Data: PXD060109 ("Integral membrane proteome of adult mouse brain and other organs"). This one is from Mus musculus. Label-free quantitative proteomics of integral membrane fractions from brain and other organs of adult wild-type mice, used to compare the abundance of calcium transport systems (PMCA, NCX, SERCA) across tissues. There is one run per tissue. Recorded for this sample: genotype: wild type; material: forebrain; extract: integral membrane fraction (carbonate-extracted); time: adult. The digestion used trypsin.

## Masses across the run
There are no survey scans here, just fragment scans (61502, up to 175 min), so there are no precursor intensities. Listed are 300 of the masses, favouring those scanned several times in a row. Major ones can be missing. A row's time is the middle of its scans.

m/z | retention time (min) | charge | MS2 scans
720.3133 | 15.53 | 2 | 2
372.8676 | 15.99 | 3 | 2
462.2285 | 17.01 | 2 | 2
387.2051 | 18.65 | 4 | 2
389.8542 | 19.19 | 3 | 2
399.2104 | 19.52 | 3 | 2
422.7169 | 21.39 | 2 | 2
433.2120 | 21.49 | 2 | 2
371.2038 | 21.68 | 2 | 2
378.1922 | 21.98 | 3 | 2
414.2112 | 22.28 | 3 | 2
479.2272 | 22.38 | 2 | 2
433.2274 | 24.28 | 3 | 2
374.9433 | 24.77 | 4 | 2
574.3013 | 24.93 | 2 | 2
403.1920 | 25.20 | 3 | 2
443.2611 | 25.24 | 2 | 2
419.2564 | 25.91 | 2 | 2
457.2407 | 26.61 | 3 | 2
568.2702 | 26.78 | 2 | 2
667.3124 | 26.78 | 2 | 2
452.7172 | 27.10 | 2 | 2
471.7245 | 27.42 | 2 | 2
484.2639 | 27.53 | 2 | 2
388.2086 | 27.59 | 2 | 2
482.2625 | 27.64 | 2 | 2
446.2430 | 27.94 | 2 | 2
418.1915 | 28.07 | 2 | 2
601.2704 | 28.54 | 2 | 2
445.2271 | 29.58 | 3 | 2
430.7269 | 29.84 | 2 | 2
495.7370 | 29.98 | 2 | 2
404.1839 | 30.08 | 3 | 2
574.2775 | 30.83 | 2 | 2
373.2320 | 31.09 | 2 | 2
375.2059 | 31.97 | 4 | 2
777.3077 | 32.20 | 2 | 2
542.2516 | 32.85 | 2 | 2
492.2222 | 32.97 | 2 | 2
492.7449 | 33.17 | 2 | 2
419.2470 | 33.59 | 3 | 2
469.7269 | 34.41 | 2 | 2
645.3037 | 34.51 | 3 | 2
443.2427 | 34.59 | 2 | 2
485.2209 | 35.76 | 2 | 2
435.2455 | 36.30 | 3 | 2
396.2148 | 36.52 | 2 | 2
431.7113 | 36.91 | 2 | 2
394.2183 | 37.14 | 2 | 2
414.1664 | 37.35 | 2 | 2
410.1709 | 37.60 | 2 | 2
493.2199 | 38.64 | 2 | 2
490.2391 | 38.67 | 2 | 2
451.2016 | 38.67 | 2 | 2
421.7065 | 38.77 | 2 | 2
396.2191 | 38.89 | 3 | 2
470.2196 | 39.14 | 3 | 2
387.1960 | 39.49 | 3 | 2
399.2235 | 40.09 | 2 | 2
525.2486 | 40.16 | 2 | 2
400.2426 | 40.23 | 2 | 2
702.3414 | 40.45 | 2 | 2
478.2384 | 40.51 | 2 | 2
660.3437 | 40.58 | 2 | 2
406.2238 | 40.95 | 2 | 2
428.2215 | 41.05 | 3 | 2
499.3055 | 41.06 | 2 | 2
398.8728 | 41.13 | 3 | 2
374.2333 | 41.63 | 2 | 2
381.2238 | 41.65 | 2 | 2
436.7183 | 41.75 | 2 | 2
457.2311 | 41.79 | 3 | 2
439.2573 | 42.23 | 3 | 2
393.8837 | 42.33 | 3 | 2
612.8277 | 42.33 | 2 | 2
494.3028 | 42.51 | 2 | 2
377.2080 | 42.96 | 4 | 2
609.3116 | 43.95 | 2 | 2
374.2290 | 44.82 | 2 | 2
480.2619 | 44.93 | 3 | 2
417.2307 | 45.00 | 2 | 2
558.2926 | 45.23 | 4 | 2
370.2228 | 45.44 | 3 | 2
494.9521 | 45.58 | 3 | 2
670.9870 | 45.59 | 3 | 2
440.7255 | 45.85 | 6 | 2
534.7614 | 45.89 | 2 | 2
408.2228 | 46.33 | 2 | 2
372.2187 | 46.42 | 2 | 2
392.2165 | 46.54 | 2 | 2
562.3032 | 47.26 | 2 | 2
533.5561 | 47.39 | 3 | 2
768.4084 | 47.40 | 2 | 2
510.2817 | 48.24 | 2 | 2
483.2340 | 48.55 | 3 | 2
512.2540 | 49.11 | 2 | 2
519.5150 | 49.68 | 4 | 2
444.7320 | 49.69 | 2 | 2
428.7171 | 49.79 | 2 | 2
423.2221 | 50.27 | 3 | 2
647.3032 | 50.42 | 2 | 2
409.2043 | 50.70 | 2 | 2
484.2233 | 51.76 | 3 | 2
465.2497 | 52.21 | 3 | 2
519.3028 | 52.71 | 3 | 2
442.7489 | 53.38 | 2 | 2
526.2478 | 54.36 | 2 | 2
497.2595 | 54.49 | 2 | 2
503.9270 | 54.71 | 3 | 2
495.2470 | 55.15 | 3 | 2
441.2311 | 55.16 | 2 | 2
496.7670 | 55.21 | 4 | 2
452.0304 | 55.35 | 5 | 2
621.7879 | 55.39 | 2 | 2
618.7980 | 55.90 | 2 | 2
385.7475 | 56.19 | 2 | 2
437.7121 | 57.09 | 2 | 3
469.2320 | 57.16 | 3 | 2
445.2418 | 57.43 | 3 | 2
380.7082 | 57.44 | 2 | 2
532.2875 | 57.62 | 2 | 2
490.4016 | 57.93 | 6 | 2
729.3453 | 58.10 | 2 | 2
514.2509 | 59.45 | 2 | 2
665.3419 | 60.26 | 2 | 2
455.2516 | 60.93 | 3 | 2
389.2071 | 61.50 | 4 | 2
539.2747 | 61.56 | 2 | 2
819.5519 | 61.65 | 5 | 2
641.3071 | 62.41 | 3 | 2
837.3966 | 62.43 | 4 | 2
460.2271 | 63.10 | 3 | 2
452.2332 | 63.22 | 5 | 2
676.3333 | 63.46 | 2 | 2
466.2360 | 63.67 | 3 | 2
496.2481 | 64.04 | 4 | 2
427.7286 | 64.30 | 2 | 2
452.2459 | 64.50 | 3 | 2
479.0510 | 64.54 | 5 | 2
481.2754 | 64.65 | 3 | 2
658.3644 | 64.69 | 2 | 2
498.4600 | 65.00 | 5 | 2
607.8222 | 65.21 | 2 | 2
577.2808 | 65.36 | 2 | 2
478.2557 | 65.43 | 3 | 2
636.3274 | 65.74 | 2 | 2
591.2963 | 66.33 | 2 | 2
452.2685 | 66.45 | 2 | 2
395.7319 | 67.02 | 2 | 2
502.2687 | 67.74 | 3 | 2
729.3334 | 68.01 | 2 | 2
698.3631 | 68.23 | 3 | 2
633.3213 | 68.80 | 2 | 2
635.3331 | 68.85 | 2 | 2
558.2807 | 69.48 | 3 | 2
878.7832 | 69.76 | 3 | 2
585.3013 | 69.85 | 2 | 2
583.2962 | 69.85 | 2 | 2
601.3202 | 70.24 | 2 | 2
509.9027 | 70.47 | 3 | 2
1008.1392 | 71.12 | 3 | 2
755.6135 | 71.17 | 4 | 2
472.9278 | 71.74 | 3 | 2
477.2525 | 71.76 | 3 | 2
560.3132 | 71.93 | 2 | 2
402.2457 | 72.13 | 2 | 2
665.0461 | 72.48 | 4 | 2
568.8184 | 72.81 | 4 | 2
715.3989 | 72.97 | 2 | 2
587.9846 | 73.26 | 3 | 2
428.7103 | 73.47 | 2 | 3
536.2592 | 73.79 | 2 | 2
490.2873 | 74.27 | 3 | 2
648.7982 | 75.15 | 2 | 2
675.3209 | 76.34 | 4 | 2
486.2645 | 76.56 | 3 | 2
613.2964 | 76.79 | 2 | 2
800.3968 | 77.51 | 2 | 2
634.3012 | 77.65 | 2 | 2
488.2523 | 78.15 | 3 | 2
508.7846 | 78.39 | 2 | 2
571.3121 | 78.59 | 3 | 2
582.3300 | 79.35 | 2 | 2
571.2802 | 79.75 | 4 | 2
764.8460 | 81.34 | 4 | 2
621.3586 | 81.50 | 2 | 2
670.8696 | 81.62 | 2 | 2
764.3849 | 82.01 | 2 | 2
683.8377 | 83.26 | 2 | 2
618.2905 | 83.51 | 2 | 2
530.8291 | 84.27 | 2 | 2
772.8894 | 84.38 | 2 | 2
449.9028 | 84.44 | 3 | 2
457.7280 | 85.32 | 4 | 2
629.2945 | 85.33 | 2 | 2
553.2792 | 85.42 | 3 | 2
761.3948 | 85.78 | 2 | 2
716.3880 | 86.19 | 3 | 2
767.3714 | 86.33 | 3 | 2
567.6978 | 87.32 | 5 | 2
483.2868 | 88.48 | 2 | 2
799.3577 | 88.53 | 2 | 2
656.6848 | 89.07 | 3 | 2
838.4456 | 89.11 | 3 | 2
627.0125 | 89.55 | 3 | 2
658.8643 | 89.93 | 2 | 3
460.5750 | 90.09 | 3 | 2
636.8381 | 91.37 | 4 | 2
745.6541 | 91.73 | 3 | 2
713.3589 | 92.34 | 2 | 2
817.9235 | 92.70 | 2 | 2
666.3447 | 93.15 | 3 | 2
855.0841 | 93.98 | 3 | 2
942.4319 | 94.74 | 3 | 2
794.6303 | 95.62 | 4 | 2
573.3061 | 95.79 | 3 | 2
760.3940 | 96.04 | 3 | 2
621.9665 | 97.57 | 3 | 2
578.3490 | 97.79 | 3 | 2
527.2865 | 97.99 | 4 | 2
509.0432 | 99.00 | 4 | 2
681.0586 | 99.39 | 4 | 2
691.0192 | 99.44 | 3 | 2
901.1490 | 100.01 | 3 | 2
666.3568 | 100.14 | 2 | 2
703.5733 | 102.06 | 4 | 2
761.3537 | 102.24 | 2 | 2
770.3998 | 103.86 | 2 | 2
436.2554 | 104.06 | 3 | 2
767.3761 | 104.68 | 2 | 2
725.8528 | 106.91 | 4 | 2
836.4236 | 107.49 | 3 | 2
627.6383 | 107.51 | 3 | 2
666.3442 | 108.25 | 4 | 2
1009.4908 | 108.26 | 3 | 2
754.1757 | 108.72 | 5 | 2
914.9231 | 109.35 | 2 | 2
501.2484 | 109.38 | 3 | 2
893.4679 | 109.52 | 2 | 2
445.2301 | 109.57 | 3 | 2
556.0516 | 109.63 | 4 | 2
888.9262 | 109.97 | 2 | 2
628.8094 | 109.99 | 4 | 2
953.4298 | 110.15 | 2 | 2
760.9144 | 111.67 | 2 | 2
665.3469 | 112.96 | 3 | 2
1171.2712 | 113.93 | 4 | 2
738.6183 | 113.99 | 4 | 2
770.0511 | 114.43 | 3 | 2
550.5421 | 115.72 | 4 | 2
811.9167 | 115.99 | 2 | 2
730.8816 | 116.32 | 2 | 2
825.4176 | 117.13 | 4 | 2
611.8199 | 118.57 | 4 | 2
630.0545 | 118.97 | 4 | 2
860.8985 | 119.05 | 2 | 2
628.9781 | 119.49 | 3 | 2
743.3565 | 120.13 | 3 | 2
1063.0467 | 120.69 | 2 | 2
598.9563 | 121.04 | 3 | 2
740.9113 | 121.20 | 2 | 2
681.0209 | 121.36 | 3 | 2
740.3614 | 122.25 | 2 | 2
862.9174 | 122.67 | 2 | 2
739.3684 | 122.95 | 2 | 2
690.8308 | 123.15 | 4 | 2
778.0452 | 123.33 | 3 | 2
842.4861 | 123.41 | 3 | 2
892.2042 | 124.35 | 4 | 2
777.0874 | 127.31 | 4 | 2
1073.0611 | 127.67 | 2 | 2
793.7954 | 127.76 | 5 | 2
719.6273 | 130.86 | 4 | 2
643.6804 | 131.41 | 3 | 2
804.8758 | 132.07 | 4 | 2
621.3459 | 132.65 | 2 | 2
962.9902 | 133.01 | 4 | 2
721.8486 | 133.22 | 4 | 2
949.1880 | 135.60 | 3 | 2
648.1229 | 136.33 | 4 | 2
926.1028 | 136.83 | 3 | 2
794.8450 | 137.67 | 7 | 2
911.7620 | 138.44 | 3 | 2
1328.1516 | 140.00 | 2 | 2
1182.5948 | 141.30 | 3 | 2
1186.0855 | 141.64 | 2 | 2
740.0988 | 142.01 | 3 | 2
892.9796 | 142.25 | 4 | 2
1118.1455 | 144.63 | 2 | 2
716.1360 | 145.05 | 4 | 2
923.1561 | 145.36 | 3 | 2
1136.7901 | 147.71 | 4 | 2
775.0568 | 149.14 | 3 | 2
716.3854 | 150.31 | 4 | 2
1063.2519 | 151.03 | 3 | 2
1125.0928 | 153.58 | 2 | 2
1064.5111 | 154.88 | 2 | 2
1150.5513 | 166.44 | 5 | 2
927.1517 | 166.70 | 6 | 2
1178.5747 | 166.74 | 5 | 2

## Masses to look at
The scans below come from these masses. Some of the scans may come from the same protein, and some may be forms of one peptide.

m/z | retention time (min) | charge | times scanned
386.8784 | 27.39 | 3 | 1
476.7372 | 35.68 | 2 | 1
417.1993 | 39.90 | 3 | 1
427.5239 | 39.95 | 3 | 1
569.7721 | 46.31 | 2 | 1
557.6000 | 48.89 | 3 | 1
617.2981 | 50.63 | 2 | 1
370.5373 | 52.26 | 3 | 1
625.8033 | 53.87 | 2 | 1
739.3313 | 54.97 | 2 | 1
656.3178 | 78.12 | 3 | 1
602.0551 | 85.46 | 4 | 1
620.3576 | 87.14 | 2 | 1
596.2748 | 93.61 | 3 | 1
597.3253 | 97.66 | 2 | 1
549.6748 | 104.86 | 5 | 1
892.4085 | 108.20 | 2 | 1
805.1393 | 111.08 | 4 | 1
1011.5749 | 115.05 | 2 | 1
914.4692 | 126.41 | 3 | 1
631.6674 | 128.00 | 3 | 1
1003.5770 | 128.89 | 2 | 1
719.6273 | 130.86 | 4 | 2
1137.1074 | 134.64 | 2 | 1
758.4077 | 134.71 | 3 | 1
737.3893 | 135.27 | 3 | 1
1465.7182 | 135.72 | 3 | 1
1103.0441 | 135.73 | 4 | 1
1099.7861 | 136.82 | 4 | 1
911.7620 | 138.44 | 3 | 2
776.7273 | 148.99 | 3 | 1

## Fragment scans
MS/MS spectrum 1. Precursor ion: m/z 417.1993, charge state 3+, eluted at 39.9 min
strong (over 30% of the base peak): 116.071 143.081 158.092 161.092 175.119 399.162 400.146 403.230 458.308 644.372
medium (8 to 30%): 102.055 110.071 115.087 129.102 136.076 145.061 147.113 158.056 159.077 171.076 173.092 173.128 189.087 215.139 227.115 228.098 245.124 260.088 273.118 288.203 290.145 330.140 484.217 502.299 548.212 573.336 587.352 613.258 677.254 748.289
Matched peaks: 175.12 (y1); 403.23 (y3); 158.09 (y1-NH3); 273.12 (y2-NH3); 502.30 (y4); 677.25 (b5); 748.29 (b6); 102.06 (Imm-E); 548.21 (b4); 573.34 (y5); 290.15 (y2); 613.26 (b5-CH4SO); 484.22 (b4-CH4SO)
ID: RM[Oxidation]EDEAVLDR (confidence 0.99)

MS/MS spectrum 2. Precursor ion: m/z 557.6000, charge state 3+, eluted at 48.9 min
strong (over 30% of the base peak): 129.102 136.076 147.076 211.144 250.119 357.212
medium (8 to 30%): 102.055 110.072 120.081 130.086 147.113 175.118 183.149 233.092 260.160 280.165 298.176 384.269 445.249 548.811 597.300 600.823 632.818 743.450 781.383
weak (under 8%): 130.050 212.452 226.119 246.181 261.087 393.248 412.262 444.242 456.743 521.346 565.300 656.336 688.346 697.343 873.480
Matched peaks: 129.10 (y1-H2O); 136.08 (Imm-Y); 250.12 (a2); 147.11 (y1); 130.09 (y1-NH3); 632.82 (y11++); 120.08 (Imm-F); 110.07 (Imm-H); 597.30 (y10++); 102.06 (Imm-E); 600.82 (y11-CH4SO++); 246.18 (y2); 565.30 (y10-CH4SO++); 688.35 (y12-H2O++); 261.09 (b2-NH3); 697.34 (y12++); 393.25 (y3); 521.35 (y4)
ID: NYEASM[Oxidation]SHVDKFVK (confidence 0.99)

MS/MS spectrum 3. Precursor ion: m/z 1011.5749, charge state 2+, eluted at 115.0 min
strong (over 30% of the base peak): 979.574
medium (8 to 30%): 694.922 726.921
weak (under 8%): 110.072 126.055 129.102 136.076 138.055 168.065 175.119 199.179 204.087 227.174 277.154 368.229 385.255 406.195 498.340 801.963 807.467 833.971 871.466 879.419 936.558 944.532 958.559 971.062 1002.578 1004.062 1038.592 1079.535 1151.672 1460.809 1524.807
Matched peaks: 979.57 (precursor-CH4SO++); 694.92 (y12-CH4SO++); 726.92 (y12++); 498.34 (y4); 175.12 (y1); 368.23 (y3-NH3); 833.97 (y14++); 1002.58 (precursor-H2O++); 1460.81 (b13-CH4SO); 807.47 (y7-CH4SO); 1151.67 (b10); 227.17 (b2); 385.26 (y3); 871.47 (y7); 199.18 (a2); 1524.81 (b13); 1038.59 (b9)
ID: LLEVDNRVVLPM[Oxidation]ELPIR (confidence 0.99)

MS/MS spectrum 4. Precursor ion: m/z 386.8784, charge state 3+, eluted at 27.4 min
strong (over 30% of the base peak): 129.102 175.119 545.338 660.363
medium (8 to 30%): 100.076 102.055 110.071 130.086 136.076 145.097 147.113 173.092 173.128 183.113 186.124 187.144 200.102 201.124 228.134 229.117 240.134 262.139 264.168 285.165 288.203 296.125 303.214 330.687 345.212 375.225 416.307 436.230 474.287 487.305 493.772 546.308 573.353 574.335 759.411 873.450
Matched peaks: 175.12 (y1); 493.77 (y8++); 145.10 (a2); 759.41 (y6); 873.45 (y7); 173.09 (b2)
ID: ATLNVDKQNR (confidence 0.90)

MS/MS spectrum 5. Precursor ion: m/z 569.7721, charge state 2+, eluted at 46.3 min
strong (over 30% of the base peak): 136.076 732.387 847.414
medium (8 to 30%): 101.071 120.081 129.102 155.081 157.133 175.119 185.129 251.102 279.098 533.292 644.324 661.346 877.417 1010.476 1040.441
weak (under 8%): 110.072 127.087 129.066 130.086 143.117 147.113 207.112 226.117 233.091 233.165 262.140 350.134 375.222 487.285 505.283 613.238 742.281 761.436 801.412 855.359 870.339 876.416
Matched peaks: 136.08 (Imm-Y); 847.41 (y6); 732.39 (y5); 279.10 (internal-YD); 175.12 (y1); 101.07 (a1); 251.10 (internal-YD-CO); 1010.48 (y7)
ID: QYDLC[Carbamidomethyl]QRR (confidence 0.25); or QYREHYDK (confidence 0.15)
The evidence is split between these peptides.

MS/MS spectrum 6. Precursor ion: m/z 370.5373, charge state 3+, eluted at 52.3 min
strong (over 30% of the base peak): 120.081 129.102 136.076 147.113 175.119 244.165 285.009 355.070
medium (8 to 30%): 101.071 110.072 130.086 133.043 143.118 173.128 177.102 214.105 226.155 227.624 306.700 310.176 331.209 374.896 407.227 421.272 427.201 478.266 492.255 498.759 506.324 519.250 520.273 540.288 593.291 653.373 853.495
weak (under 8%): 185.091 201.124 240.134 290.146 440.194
Matched peaks: 244.17 (y2); 129.10 (y1-H2O); 120.08 (Imm-F); 136.08 (Imm-Y); 147.11 (y1); 226.16 (y2-H2O); 130.09 (y1-NH3); 407.23 (y3); 478.27 (y4); 101.07 (Imm-Q); 593.29 (y5); 498.76 (y8++); 290.15 (y7+++)
ID: LKQFDAYPK (confidence 0.99)

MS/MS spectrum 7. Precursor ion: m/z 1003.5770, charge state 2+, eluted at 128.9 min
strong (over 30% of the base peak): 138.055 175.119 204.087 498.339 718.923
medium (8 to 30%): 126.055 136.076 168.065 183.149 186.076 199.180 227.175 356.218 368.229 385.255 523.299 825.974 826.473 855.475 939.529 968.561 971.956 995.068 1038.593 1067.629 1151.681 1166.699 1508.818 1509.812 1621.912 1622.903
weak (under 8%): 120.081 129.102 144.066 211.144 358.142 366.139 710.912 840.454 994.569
Compared with scan 3, this peptide measures about 16.00 Da lighter. The peaks in common include that scan's b2, b9, b10, y1, y3 and y4. Shifted by that mass, divided by the ion's charge: that scan's b13 to 1508.82, y7 to 855.48, y12++ to 718.92, y14++ to 825.97.
Matched peaks: 718.92 (y12++); 498.34 (y4); 175.12 (y1); 1509.81 (b13 13C); 1508.82 (b13); 855.48 (y7); 826.47 (y14++ 13C); 368.23 (y3-NH3); 995.07 (precursor-NH3++); 1166.70 (y10); 825.97 (y14++); 1067.63 (y9); 968.56 (y8); 1151.68 (b10); 385.26 (y3); 227.18 (b2); 1622.90 (b14 13C); 199.18 (a2); 356.22 (b3); 1621.91 (b14); 183.15 (internal-LP-CO); 939.53 (b8); 1038.59 (b9); 358.14 (internal-PME); 211.14 (internal-LP); 840.45 (b7); 994.57 (precursor-H2O++)
ID: LLEVDNRVVLPMELPIR (confidence 0.99)

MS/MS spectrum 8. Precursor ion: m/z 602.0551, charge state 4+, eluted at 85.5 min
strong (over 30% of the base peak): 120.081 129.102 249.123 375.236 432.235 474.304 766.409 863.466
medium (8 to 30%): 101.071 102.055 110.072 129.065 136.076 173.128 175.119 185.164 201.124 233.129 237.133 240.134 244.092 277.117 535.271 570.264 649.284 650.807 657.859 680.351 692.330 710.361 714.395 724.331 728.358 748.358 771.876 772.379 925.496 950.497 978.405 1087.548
Matched peaks: 120.08 (Imm-F); 863.47 (y7); 474.30 (y4); 766.41 (y6); 249.12 (a2); 432.24 (y7++); 375.24 (y3); 175.12 (y1); 110.07 (Imm-H); 136.08 (Imm-Y); 201.12 (internal-SI); 277.12 (b2); 978.41 (b8); 950.50 (y8); 657.86 (y11++); 1087.55 (y9); 173.13 (internal-SI-CO); 535.27 (y9-H2O++); 649.28 (b5); 237.13 (internal-VH); 714.40 (y12++); 771.88 (b13++); 710.36 (y18+++); 748.36 (b6); 102.06 (Imm-E); 728.36 (b12++)
ID: FEKEDVDDIKVHSPYEVSIR (confidence 0.99)

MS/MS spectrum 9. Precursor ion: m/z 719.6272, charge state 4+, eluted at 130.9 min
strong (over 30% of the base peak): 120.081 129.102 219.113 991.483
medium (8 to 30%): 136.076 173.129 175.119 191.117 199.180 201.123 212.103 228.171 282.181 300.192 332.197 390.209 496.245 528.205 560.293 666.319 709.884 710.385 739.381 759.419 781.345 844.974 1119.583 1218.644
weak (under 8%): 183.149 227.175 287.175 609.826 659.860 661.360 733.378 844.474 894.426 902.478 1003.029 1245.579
Matched peaks: 991.48 (y8); 120.08 (Imm-F); 219.11 (b2); 710.39 (y12++ 13C); 709.88 (y12++); 332.20 (b3); 201.12 (internal-VT); 759.42 (y13++); 1119.58 (y9); 228.17 (internal-VK); 666.32 (y5); 191.12 (a2); 173.13 (internal-VT-CO); 560.29 (y9++); 282.18 (internal-VTV-H2O); 1218.64 (y10); 300.19 (internal-VTV); 844.97 (y15++ 13C); 781.35 (y6); 212.10 (internal-PN); 496.25 (y8++); 390.21 (y3); 199.18 (internal-IL-CO); 175.12 (y1); 528.21 (internal-PNSND); 227.18 (internal-IL); 844.47 (y15++); 1245.58 (b12); 609.83 (y10++); 661.36 (b6); 894.43 (y7)
ID: FAILTDPNSNDGLVTVVKPIDFETNR (confidence 0.99)

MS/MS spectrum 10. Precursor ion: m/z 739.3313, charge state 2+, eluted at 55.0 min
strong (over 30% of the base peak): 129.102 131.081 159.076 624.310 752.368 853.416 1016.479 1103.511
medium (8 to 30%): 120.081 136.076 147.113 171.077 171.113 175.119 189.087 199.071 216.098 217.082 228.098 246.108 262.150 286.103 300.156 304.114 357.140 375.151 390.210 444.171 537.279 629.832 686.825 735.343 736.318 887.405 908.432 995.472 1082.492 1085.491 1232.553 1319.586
Matched peaks: 853.42 (y7); 1103.51 (y9); 624.31 (y5); 1016.48 (y8); 752.37 (y6); 159.08 (b2); 131.08 (a2); 217.08 (internal-SE); 228.10 (b3-H2O); 120.08 (Imm-F); 537.28 (y4); 246.11 (b3); 175.12 (y1); 1319.59 (y11); 1232.55 (y10); 199.07 (internal-SE-H2O); 390.21 (y3); 262.15 (y2); 304.11 (internal-SES); 136.08 (Imm-Y); 286.10 (internal-SES-H2O); 357.14 (b4-H2O); 189.09 (internal-SE-CO); 216.10 (internal-QS); 444.17 (b5-H2O); 735.34 (y6-NH3); 1085.49 (y9-H2O); 375.15 (b4)
ID: SASESYTQSFQSR (confidence 0.99)

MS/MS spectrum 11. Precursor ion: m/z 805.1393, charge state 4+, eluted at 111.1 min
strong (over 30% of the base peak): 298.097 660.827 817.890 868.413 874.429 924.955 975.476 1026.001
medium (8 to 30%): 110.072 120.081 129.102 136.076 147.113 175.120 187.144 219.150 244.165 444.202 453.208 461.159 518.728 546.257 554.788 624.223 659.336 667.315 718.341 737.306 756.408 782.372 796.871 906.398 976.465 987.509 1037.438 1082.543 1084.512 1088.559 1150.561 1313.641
Matched peaks: 660.83 (y10++); 868.41 (y14++); 975.48 (y16++); 1026.00 (y17++); 817.89 (y13++); 924.96 (y15++); 110.07 (Imm-H); 1037.44 (b10-NH3); 782.37 (y12++); 554.79 (y8++); 136.08 (Imm-Y); 906.40 (b9-NH3); 453.21 (b9-H2O++); 175.12 (y1); 718.34 (y11++); 518.73 (b10-H2O++); 1082.54 (y18++)
ID: QEEGLHAGTMLTTLTAQDPDRYMQQNIR (confidence 0.90)

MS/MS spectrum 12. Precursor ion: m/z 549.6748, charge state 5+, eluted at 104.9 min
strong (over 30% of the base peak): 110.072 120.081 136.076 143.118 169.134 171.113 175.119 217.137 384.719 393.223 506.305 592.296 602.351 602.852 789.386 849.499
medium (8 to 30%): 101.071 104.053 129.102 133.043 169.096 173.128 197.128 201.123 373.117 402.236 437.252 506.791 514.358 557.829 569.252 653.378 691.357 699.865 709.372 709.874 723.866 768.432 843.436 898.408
Matched peaks: 849.50 (y7); 110.07 (Imm-H); 136.08 (Imm-Y); 120.08 (Imm-F); 143.12 (a2); 171.11 (b2); 169.13 (internal-PV-CO); 789.39 (y13++); 175.12 (y1); 506.31 (y4); 393.22 (y3); 709.87 (y12++ 13C); 653.38 (y5); 104.05 (Imm-M); 709.37 (y12++); 133.04 (Imm-C(cam)); 197.13 (internal-PV); 557.83 (y9++)
ID: VATYDHIGPNVC[Carbamidomethyl]MGDHKPVFLAFR (confidence 0.90)

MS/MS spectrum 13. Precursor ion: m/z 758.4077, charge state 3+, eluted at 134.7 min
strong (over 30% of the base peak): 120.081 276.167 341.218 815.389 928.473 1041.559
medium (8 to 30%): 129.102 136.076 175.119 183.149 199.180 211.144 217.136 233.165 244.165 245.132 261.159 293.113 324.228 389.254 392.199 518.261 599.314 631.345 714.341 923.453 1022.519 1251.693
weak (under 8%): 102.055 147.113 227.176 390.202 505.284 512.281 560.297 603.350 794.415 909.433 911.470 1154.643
Matched peaks: 341.22 (y3); 815.39 (y8); 928.47 (y9); 120.08 (Imm-F); 1041.56 (y10); 183.15 (internal-PI-CO); 233.17 (a2); 211.14 (internal-PI); 1022.52 (b9); 1251.69 (y12); 714.34 (y7); 261.16 (b2); 599.31 (y6); 923.45 (b8); 324.23 (internal-PII); 136.08 (Imm-Y); 244.17 (y2); 631.35 (b6); 293.11 (internal-YE); 129.10 (y1-H2O); 518.26 (b5); 199.18 (internal-II-CO); 603.35 (a6); 390.20 (b3); 512.28 (y5); 147.11 (y1); 227.18 (internal-II); 794.42 (b7); 102.06 (Imm-E); 1154.64 (y11)
ID: FLEAGIYEVPIIITDSGNPPK (confidence 0.99)

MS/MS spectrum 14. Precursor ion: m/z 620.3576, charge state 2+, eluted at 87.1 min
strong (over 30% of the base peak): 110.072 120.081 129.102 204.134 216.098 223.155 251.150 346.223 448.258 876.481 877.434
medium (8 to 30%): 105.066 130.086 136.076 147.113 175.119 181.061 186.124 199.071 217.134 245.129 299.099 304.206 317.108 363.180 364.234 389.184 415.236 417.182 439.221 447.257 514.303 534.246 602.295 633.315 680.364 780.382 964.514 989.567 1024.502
Matched peaks: 251.15 (b2); 346.22 (b3-H2O); 110.07 (Imm-H); 129.10 (y1-H2O); 876.48 (y8); 223.16 (a2); 120.08 (Imm-F); 989.57 (y9); 364.23 (b3); 147.11 (y1); 415.24 (internal-PVAF); 130.09 (y1-NH3); 514.30 (internal-PVAFV); 680.36 (y6)
ID: HLIPVAFVSEK (confidence 0.90)

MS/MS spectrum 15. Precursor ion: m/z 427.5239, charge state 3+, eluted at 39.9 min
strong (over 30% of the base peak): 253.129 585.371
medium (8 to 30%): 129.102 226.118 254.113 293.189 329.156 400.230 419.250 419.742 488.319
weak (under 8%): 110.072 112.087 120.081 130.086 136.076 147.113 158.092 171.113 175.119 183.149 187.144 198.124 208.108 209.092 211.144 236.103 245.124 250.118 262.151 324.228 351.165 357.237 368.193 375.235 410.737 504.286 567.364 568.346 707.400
Matched peaks: 129.10 (y1-H2O); 136.08 (Imm-Y); 110.07 (Imm-H); 250.12 (a2); 147.11 (y1); 130.09 (y1-NH3)
ID: NYEASMSHVDK (confidence 0.60)

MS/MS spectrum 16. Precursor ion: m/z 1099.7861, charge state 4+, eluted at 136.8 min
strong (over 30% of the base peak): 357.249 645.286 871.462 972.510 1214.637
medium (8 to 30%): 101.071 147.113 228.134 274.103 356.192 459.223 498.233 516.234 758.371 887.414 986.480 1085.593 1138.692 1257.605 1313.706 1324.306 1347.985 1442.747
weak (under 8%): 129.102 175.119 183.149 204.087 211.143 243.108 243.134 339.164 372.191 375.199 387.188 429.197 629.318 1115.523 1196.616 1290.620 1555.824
Matched peaks: 357.25 (y3); 356.19 (b3); 228.13 (b2); 1138.69 (y10); 147.11 (y1); 101.07 (Imm-Q); 129.10 (y1-H2O); 339.16 (b3-NH3)
ID: LNQATVTSNRPGLFYGQC[Carbamidomethyl]SEIC[Carbamidomethyl]GSN[Deamidated]HSFMPIVLEMVPLK (confidence 0.20); or LNQATVTSN[Deamidated]RPGLFYGQC[Carbamidomethyl]SEIC[Carbamidomethyl]GSNHSFMPIVLEMVPLK (confidence 0.20); or LNQATVTSNRPGLFYGQ[Deamidated]C[Carbamidomethyl]SEIC[Carbamidomethyl]GSNHSFMPIVLEMVPLK (confidence 0.05)
Positional isomers that this scan does not fully resolve.

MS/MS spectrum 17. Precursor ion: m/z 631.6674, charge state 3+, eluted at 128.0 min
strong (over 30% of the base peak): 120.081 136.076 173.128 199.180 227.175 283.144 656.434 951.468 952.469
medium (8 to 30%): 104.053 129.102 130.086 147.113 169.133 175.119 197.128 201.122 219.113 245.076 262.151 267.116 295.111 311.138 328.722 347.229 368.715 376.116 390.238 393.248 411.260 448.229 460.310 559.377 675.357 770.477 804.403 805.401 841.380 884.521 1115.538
Matched peaks: 136.08 (Imm-Y); 656.43 (y6); 199.18 (a2); 227.18 (b2); 347.23 (y3); 129.10 (y1-H2O); 884.52 (y8); 147.11 (y1); 460.31 (y4); 390.24 (b3); 770.48 (y7); 328.72 (y6++); 104.05 (Imm-M); 411.26 (internal-PVLT); 130.09 (y1-NH3); 376.12 (internal-MDE); 559.38 (y5)
ID: ILYMMDEINNPVLTVK (confidence 0.99)
Probably mixed in: FYFENLWSR (2+, m/z 631.30): 175.12 (y1); 262.15 (y2); 311.14 (b2); 448.23 (y3); 675.36 (y5); 804.40 (y6); 951.47 (y7)

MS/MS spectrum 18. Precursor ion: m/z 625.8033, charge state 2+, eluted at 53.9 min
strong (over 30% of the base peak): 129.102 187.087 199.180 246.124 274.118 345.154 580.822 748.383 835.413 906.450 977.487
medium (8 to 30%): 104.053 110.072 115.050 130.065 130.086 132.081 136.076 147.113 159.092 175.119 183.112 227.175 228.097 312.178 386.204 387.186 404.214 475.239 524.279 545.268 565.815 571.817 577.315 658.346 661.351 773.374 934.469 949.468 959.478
Matched peaks: 274.12 (b2); 246.12 (a2); 977.49 (y10); 835.41 (y8); 906.45 (y9); 345.15 (b3); 129.10 (y1-H2O); 748.38 (y7); 661.35 (y6); 147.11 (y1); 387.19 (y3-NH3); 386.20 (y3-H2O); 404.21 (y3); 159.09 (Imm-W); 130.09 (y1-NH3); 959.48 (y10-H2O)
ID: SWAASSGSLQEK (confidence 0.99)

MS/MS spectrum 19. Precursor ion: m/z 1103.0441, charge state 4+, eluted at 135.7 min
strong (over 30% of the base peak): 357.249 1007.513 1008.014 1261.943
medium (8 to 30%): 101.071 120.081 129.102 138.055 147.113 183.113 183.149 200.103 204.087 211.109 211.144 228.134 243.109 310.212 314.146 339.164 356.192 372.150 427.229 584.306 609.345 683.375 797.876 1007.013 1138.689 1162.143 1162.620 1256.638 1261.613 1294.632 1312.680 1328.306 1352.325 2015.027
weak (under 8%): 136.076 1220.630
Matched peaks: 357.25 (y3); 1261.94 (y33+++ 13C); 356.19 (b3); 228.13 (b2); 101.07 (Imm-Q); 147.11 (y1); 1138.69 (y10); 427.23 (b4); 1328.31 (y35+++); 1261.61 (y33+++); 683.38 (internal-PIVLEM); 339.16 (b3-NH3); 1294.63 (y34+++); 314.15 (internal-NQA); 120.08 (Imm-F); 129.10 (y1-H2O); 310.21 (internal-PIV); 211.11 (b2-NH3); 136.08 (Imm-Y)
ID: LNQATVTSNRPGLFYGQC[Propionamide]SEIC[Carbamidomethyl]GSNHSFMPIVLEMVPLK (confidence 0.25)

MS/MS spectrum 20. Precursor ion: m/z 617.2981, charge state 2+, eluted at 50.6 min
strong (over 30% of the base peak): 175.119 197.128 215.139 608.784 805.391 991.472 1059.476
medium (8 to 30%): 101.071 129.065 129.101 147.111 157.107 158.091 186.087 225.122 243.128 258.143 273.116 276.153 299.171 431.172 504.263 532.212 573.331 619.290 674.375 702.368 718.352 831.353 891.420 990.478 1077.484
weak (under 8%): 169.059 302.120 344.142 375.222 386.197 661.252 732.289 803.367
Against scan 1, the neutral mass is about 15.99 Da lighter. Shared peaks include that scan's y1 and y5. Shifted by that mass: scan 1's b4 to 532.21, b5 to 661.25, b6 to 732.29.
Matched peaks: 175.12 (y1); 608.78 (precursor-NH3++); 1059.48 (b9); 532.21 (b4); 702.37 (y6); 831.35 (b7); 1077.48 (y9); 273.12 (y2-NH3); 158.09 (y1-NH3); 573.33 (y5); 157.11 (y1-H2O); 803.37 (a7); 386.20 (y3-NH3); 661.25 (b5); 732.29 (b6)
ID: RMEDEAVLDR (confidence 0.99)

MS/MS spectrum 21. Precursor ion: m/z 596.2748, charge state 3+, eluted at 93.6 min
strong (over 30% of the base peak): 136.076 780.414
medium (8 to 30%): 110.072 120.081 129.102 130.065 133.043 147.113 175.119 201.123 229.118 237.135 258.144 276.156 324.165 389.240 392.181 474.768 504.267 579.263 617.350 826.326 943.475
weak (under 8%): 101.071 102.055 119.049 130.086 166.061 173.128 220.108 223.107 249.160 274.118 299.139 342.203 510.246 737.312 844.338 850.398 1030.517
Matched peaks: 136.08 (Imm-Y); 780.41 (y6); 617.35 (y5); 129.10 (y1-H2O); 504.27 (y4); 237.14 (b2); 392.18 (internal-YLD); 147.11 (y1); 229.12 (internal-LD); 389.24 (y3); 110.07 (Imm-H); 201.12 (internal-LD-CO); 133.04 (Imm-C(cam)); 826.33 (b7-H2O); 276.16 (y2); 258.14 (y2-H2O); 579.26 (b5-H2O); 324.17 (b3); 943.48 (y7); 130.09 (y1-NH3); 844.34 (b7); 1030.52 (y8); 299.14 (b5++); 342.20 (internal-LDL); 274.12 (internal-SW); 102.06 (Imm-E); 510.25 (b4)
ID: VHSWSC[Carbamidomethyl]SYYLDLEK (confidence 0.99)

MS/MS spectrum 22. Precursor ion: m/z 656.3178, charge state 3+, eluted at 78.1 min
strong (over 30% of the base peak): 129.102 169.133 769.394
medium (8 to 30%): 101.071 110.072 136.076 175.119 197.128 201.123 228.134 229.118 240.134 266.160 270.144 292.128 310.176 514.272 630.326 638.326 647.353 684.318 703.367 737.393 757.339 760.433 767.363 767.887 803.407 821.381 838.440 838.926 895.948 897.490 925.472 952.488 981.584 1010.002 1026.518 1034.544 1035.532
Matched peaks: 129.10 (y1-H2O); 803.41 (b8); 136.08 (Imm-Y); 895.95 (y16-H2O++); 757.34 (y13++); 240.13 (b3-H2O); 110.07 (Imm-H); 821.38 (y7); 310.18 (y2); 684.32 (y6)
ID: ASVPVYADETLHSTGEYK (confidence 0.90)
Probably mixed in: KIYQNIQDGSLDLNAAESGVQHKPSAPQGGR (5+, m/z 656.54): 175.12 (y1); 514.27 (y5); 647.35 (b5); 760.43 (b6); 769.39 (y8); 897.49 (y9); 1034.54 (y10)

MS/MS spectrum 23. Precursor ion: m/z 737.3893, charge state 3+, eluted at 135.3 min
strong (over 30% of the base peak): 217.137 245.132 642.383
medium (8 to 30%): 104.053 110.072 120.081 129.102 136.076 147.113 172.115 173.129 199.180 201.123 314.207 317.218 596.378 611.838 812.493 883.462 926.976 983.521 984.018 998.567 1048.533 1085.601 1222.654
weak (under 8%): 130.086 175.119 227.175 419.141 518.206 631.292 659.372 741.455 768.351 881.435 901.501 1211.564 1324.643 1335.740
Matched peaks: 217.14 (a2); 245.13 (b2); 642.38 (y6); 201.12 (internal-IS); 926.98 (y17++); 984.02 (y18++ 13C); 173.13 (internal-IS-CO); 104.05 (Imm-M); 1085.60 (y10); 314.21 (internal-LIS); 199.18 (internal-LI-CO); 129.10 (y1-H2O); 983.52 (y18++); 1222.65 (y11); 147.11 (y1); 110.07 (Imm-H); 998.57 (y9); 812.49 (y8); 883.46 (y16++); 611.84 (y11++); 317.22 (y3); 741.46 (y7); 227.18 (internal-LI); 419.14 (internal-SSED); 130.09 (y1-NH3); 659.37 (y12-H2O++); 1335.74 (y12)
ID: MLISSEDVLHSWAVPS[Formyl]LGLK (confidence 0.85)

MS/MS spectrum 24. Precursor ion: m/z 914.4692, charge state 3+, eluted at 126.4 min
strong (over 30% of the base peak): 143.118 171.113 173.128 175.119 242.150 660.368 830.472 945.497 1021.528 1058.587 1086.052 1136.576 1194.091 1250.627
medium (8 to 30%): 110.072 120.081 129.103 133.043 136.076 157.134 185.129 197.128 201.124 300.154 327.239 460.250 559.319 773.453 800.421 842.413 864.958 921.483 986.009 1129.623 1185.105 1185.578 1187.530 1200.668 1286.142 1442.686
Matched peaks: 1194.09 (y22++); 242.15 (b3); 830.47 (y8); 171.11 (b2); 1136.58 (y21++); 945.50 (y9); 660.37 (y6); 143.12 (a2); 1021.53 (y19++); 175.12 (y1); 1086.05 (y20++); 1250.63 (y23++); 173.13 (internal-TV-CO); 1058.59 (y10); 986.01 (y18++); 1129.62 (y11); 1200.67 (y12); 1286.14 (y24++); 460.25 (y4); 1185.58 (y22-NH3++); 921.48 (y17++); 559.32 (y5); 800.42 (y15++); 300.15 (internal-ALD); 157.13 (internal-LA-CO); 773.45 (y7); 864.96 (y16++); 185.13 (internal-LA); 842.41 (b16++); 201.12 (internal-TV)
ID: GLALDTEAELERQDAALDGITVAVDR (confidence 0.99)

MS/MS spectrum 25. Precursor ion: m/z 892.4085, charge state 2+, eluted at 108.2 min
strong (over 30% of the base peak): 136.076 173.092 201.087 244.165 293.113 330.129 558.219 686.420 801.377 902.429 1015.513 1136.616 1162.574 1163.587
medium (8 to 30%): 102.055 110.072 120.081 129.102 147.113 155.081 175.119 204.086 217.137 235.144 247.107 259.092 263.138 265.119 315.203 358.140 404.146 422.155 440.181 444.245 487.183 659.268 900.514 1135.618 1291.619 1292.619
Matched peaks: 201.09 (b2); 801.38 (y7); 330.13 (b3); 902.43 (y8); 136.08 (Imm-Y); 173.09 (a2); 293.11 (internal-EY); 1015.51 (y9); 244.17 (y2); 1163.59 (y10 13C); 558.22 (internal-PMEEA); 1162.57 (y10); 129.10 (y1-H2O); 265.12 (internal-EY-CO); 120.08 (Imm-F); 487.18 (internal-PMEE); 102.06 (Imm-E); 315.20 (y3); 1292.62 (y11 13C); 1291.62 (y11); 147.11 (y1); 422.16 (internal-EEY); 259.09 (internal-EE); 440.18 (internal-YEF); 404.15 (internal-EEY-H2O); 444.25 (y4)
ID: AEEYEFLTPMEEAPK (confidence 0.99)

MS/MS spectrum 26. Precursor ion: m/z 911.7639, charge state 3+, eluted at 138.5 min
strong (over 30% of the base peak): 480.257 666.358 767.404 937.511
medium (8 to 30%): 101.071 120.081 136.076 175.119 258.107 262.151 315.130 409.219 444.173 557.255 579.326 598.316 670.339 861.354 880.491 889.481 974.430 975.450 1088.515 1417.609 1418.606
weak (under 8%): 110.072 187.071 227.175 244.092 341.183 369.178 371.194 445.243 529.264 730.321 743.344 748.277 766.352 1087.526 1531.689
Matched peaks: none made
ID: unassigned

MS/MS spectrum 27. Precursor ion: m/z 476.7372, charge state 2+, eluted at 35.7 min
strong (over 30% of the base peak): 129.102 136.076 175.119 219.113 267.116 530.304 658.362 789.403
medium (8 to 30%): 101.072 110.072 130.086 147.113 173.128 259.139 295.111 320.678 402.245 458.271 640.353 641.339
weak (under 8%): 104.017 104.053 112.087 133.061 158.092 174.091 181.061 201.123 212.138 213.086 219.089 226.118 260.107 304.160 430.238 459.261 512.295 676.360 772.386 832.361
Matched peaks: 658.36 (y5); 136.08 (Imm-Y); 267.12 (a2); 175.12 (y1); 789.40 (y6); 530.30 (y4); 641.34 (y5-NH3); 101.07 (Imm-Q); 402.25 (y3); 295.11 (b2); 158.09 (y1-NH3); 104.05 (Imm-M); 260.11 (internal-MQ); 512.30 (y4-H2O); 112.09 (Imm-R-NH3)
ID: YMQQNIR (confidence 0.99)

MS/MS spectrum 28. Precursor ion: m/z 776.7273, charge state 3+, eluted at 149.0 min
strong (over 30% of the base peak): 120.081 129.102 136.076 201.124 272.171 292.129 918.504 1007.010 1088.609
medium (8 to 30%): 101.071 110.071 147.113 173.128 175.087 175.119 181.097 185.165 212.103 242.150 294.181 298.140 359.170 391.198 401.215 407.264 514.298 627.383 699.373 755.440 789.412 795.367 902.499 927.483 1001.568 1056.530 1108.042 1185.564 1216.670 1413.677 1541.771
Matched peaks: 120.08 (Imm-F); 136.08 (Imm-Y); 129.10 (y1-H2O); 1007.01 (y16++); 201.12 (b2); 173.13 (a2); 359.17 (internal-PNF); 294.18 (y2); 147.11 (y1); 1413.68 (y11); 1056.53 (y8); 699.37 (y5); 407.26 (y3); 1541.77 (y12); 927.48 (y7); 298.14 (b3-H2O); 1185.56 (y9); 1108.04 (y18++)
ID: ISDPNFIKDLEEDLYELFK (confidence 0.99)
Probably mixed in: YQVLLDGLVLQGLYQLLEPR (3+, m/z 777.44): 175.12 (y1); 272.17 (y2); 292.13 (b2); 391.20 (b3); 401.22 (y3); 514.30 (y4); 627.38 (y5); 755.44 (y6); 789.41 (b7); 902.50 (b8); 918.50 (y7); 1001.57 (b9); 1088.61 (y9); 1216.67 (y10)

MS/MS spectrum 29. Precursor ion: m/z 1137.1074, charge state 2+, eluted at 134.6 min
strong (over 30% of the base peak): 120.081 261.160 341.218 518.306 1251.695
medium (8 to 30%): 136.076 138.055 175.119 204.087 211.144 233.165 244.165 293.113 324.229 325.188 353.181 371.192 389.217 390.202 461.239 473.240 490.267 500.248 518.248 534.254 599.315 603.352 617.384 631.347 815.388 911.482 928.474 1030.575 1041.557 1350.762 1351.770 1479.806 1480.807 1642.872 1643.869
Same neutral mass as scan 13, in a different charge state and at about the same time. The peaks in common include scan 13's b6, y2, y3, y6, y8, y9, y10 and y12.
Matched peaks: 1251.70 (y12); 341.22 (y3); 120.08 (Imm-F); 261.16 (b2); 233.17 (a2); 599.32 (y6); 1643.87 (y15 13C); 390.20 (b3); 1642.87 (y15); 603.35 (a6); 815.39 (y8); 136.08 (Imm-Y); 1351.77 (y13 13C); 928.47 (y9); 1350.76 (y13); 1480.81 (y14 13C); 324.23 (internal-PII); 631.35 (b6); 293.11 (internal-YE); 371.19 (internal-LEAG); 1479.81 (y14); 244.17 (y2); 211.14 (internal-PI); 461.24 (b4); 1041.56 (y10); 500.25 (b5-H2O)
ID: FLEAGIYEVPIIITDSGNPPK (confidence 0.99)

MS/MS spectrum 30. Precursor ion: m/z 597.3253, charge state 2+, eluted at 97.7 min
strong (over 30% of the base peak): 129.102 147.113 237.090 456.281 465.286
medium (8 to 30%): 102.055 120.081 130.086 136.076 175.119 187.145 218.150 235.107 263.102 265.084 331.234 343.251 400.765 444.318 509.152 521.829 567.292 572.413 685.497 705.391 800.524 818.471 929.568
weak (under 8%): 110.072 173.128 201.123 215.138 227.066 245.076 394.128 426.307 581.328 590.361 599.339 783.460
Matched peaks: none made
ID: no peptide assigned

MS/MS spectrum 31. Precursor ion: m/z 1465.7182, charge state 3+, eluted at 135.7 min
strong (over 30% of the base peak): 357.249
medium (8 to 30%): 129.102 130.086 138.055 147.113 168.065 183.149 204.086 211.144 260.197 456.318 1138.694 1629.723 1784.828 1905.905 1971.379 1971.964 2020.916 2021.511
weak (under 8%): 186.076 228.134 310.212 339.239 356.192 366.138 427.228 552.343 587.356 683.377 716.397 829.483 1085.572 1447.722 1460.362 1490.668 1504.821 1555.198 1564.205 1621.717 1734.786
Matched peaks: 357.25 (y3); 147.11 (y1); 183.15 (internal-PI-CO); 211.14 (internal-PI); 260.20 (y2); 1138.69 (y10); 129.10 (y1-H2O); 130.09 (y1-NH3); 456.32 (y4); 1085.57 (b10); 356.19 (b3); 829.48 (y7); 683.38 (internal-PIVLEM); 716.40 (y6); 587.36 (y5); 310.21 (internal-PIV); 427.23 (b4); 339.24 (y3-H2O); 1555.20 (b28-NH3++); 228.13 (b2)
ID: LNQATVTSNRPGLFYGQC[Carbamidomethyl]SEIC[Carbamidomethyl]GSNHSFMPIVLEMVPLK (confidence 0.90)

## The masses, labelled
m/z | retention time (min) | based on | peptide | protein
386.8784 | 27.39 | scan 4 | ATLNVDKQNR | Snap47
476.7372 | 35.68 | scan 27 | YMQQNIR | Cdh2
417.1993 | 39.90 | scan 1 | RM[Oxidation]EDEAVLDR | Slc4a4
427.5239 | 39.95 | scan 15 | NYEASMSHVDK (uncertain) | Inpp5a, if the peptide is right
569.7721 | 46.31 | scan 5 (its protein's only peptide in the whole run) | QYDLC[Carbamidomethyl]QRR (only a guess) | Dhx58, if the peptide is right (rests on one peptide)
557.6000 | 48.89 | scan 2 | NYEASM[Oxidation]SHVDKFVK | Inpp5a
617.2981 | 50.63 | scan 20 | RMEDEAVLDR | Slc4a4
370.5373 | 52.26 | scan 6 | LKQFDAYPK | Ergic3
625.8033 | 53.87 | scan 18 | SWAASSGSLQEK | Slc4a4
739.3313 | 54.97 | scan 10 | SASESYTQSFQSR | Pi4k2a
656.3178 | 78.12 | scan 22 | ASVPVYADETLHSTGEYK | Ajap1
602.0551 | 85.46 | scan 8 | FEKEDVDDIKVHSPYEVSIR | Snap47
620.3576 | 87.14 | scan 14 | HLIPVAFVSEK | Ajap1
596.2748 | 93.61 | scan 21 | VHSWSC[Carbamidomethyl]SYYLDLEK | Snap47
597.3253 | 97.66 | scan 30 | unlabelled | -
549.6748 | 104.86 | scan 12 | VATYDHIGPNVC[Carbamidomethyl]MGDHKPVFLAFR | Inpp5a
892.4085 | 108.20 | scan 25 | AEEYEFLTPMEEAPK | Arhgdia
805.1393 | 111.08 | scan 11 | QEEGLHAGTMLTTLTAQDPDRYMQQNIR | Cdh2
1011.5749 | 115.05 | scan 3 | LLEVDNRVVLPM[Oxidation]ELPIR | Mtco2
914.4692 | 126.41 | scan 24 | GLALDTEAELERQDAALDGITVAVDR | Snap47
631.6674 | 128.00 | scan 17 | ILYMMDEINNPVLTVK | Mtco2
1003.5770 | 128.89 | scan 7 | LLEVDNRVVLPMELPIR | Mtco2
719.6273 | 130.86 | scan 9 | FAILTDPNSNDGLVTVVKPIDFETNR | Cdh2
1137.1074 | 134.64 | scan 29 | FLEAGIYEVPIIITDSGNPPK | Cdh2
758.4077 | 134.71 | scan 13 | FLEAGIYEVPIIITDSGNPPK | Cdh2
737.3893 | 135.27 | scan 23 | MLISSEDVLHSWAVPS[Formyl]LGLK | Mtco2
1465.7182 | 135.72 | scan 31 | LNQATVTSNRPGLFYGQC[Carbamidomethyl]SEIC[Carbamidomethyl]GSNHSFMPIVLEMVPLK | Mtco2
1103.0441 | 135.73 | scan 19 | LNQATVTSNRPGLFYGQC[Propionamide]SEIC[Carbamidomethyl]GSNHSFMPIVLEMVPLK (only a guess) | Mtco2, if the peptide is right
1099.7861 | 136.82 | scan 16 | LNQATVTSNRPGLFYGQC[Carbamidomethyl]SEIC[Carbamidomethyl]GSN[Deamidated]HSFMPIVLEMVPLK (only a guess) | Mtco2, if the peptide is right
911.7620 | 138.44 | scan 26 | unlabelled | -
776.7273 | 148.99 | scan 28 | ISDPNFIKDLEEDLYELFK | Pi4k2a

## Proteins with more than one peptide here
- Scans 1, 18 and 20: 2 peptides of Solute carrier family 4 (anion exchanger), member 4 (Slc4a4, A0A571BE55). These scans cover residues 12-23 and 35-44 of its 171 residues.
- Scans 2 and 12: 2 peptides of Inositol polyphosphate-5-phosphatase A (Inpp5a, Q7TNC9). These scans cover residues 60-73 and 370-393 of its 412 residues. Scan 15 may belong here too.
- Scans 3, 7, 17, 23 and 31: 4 peptides of Cytochrome c oxidase subunit 2 (Mtco2, P00405). These scans cover residues 83-98, 135-171 and 179-217 of its 227 residues. Scans 16 and 19 may belong here too.
- Scans 4, 8, 21 and 24: 4 peptides of Synaptosomal-associated protein 47 (Snap47, Q8R570). These scans cover residues 7-20, 249-268 and 372-407 of its 413 residues.
- Scans 9, 11, 13, 27 and 29: 4 peptides of Cadherin-2 (Cdh2, P15116). These scans cover residues 431-456, 506-533 and 670-690 of its 906 residues.
- Scans 10 and 28: 2 peptides of Phosphatidylinositol 4-kinase type 2-alpha (Pi4k2a, Q2TBE6). These scans cover residues 388-406 and 460-472 of its 479 residues.
- Scans 14 and 22: 2 peptides of Adherens junction-associated protein 1 (Ajap1, A2ALI5). These scans cover residues 365-382 and 396-406 of its 412 residues.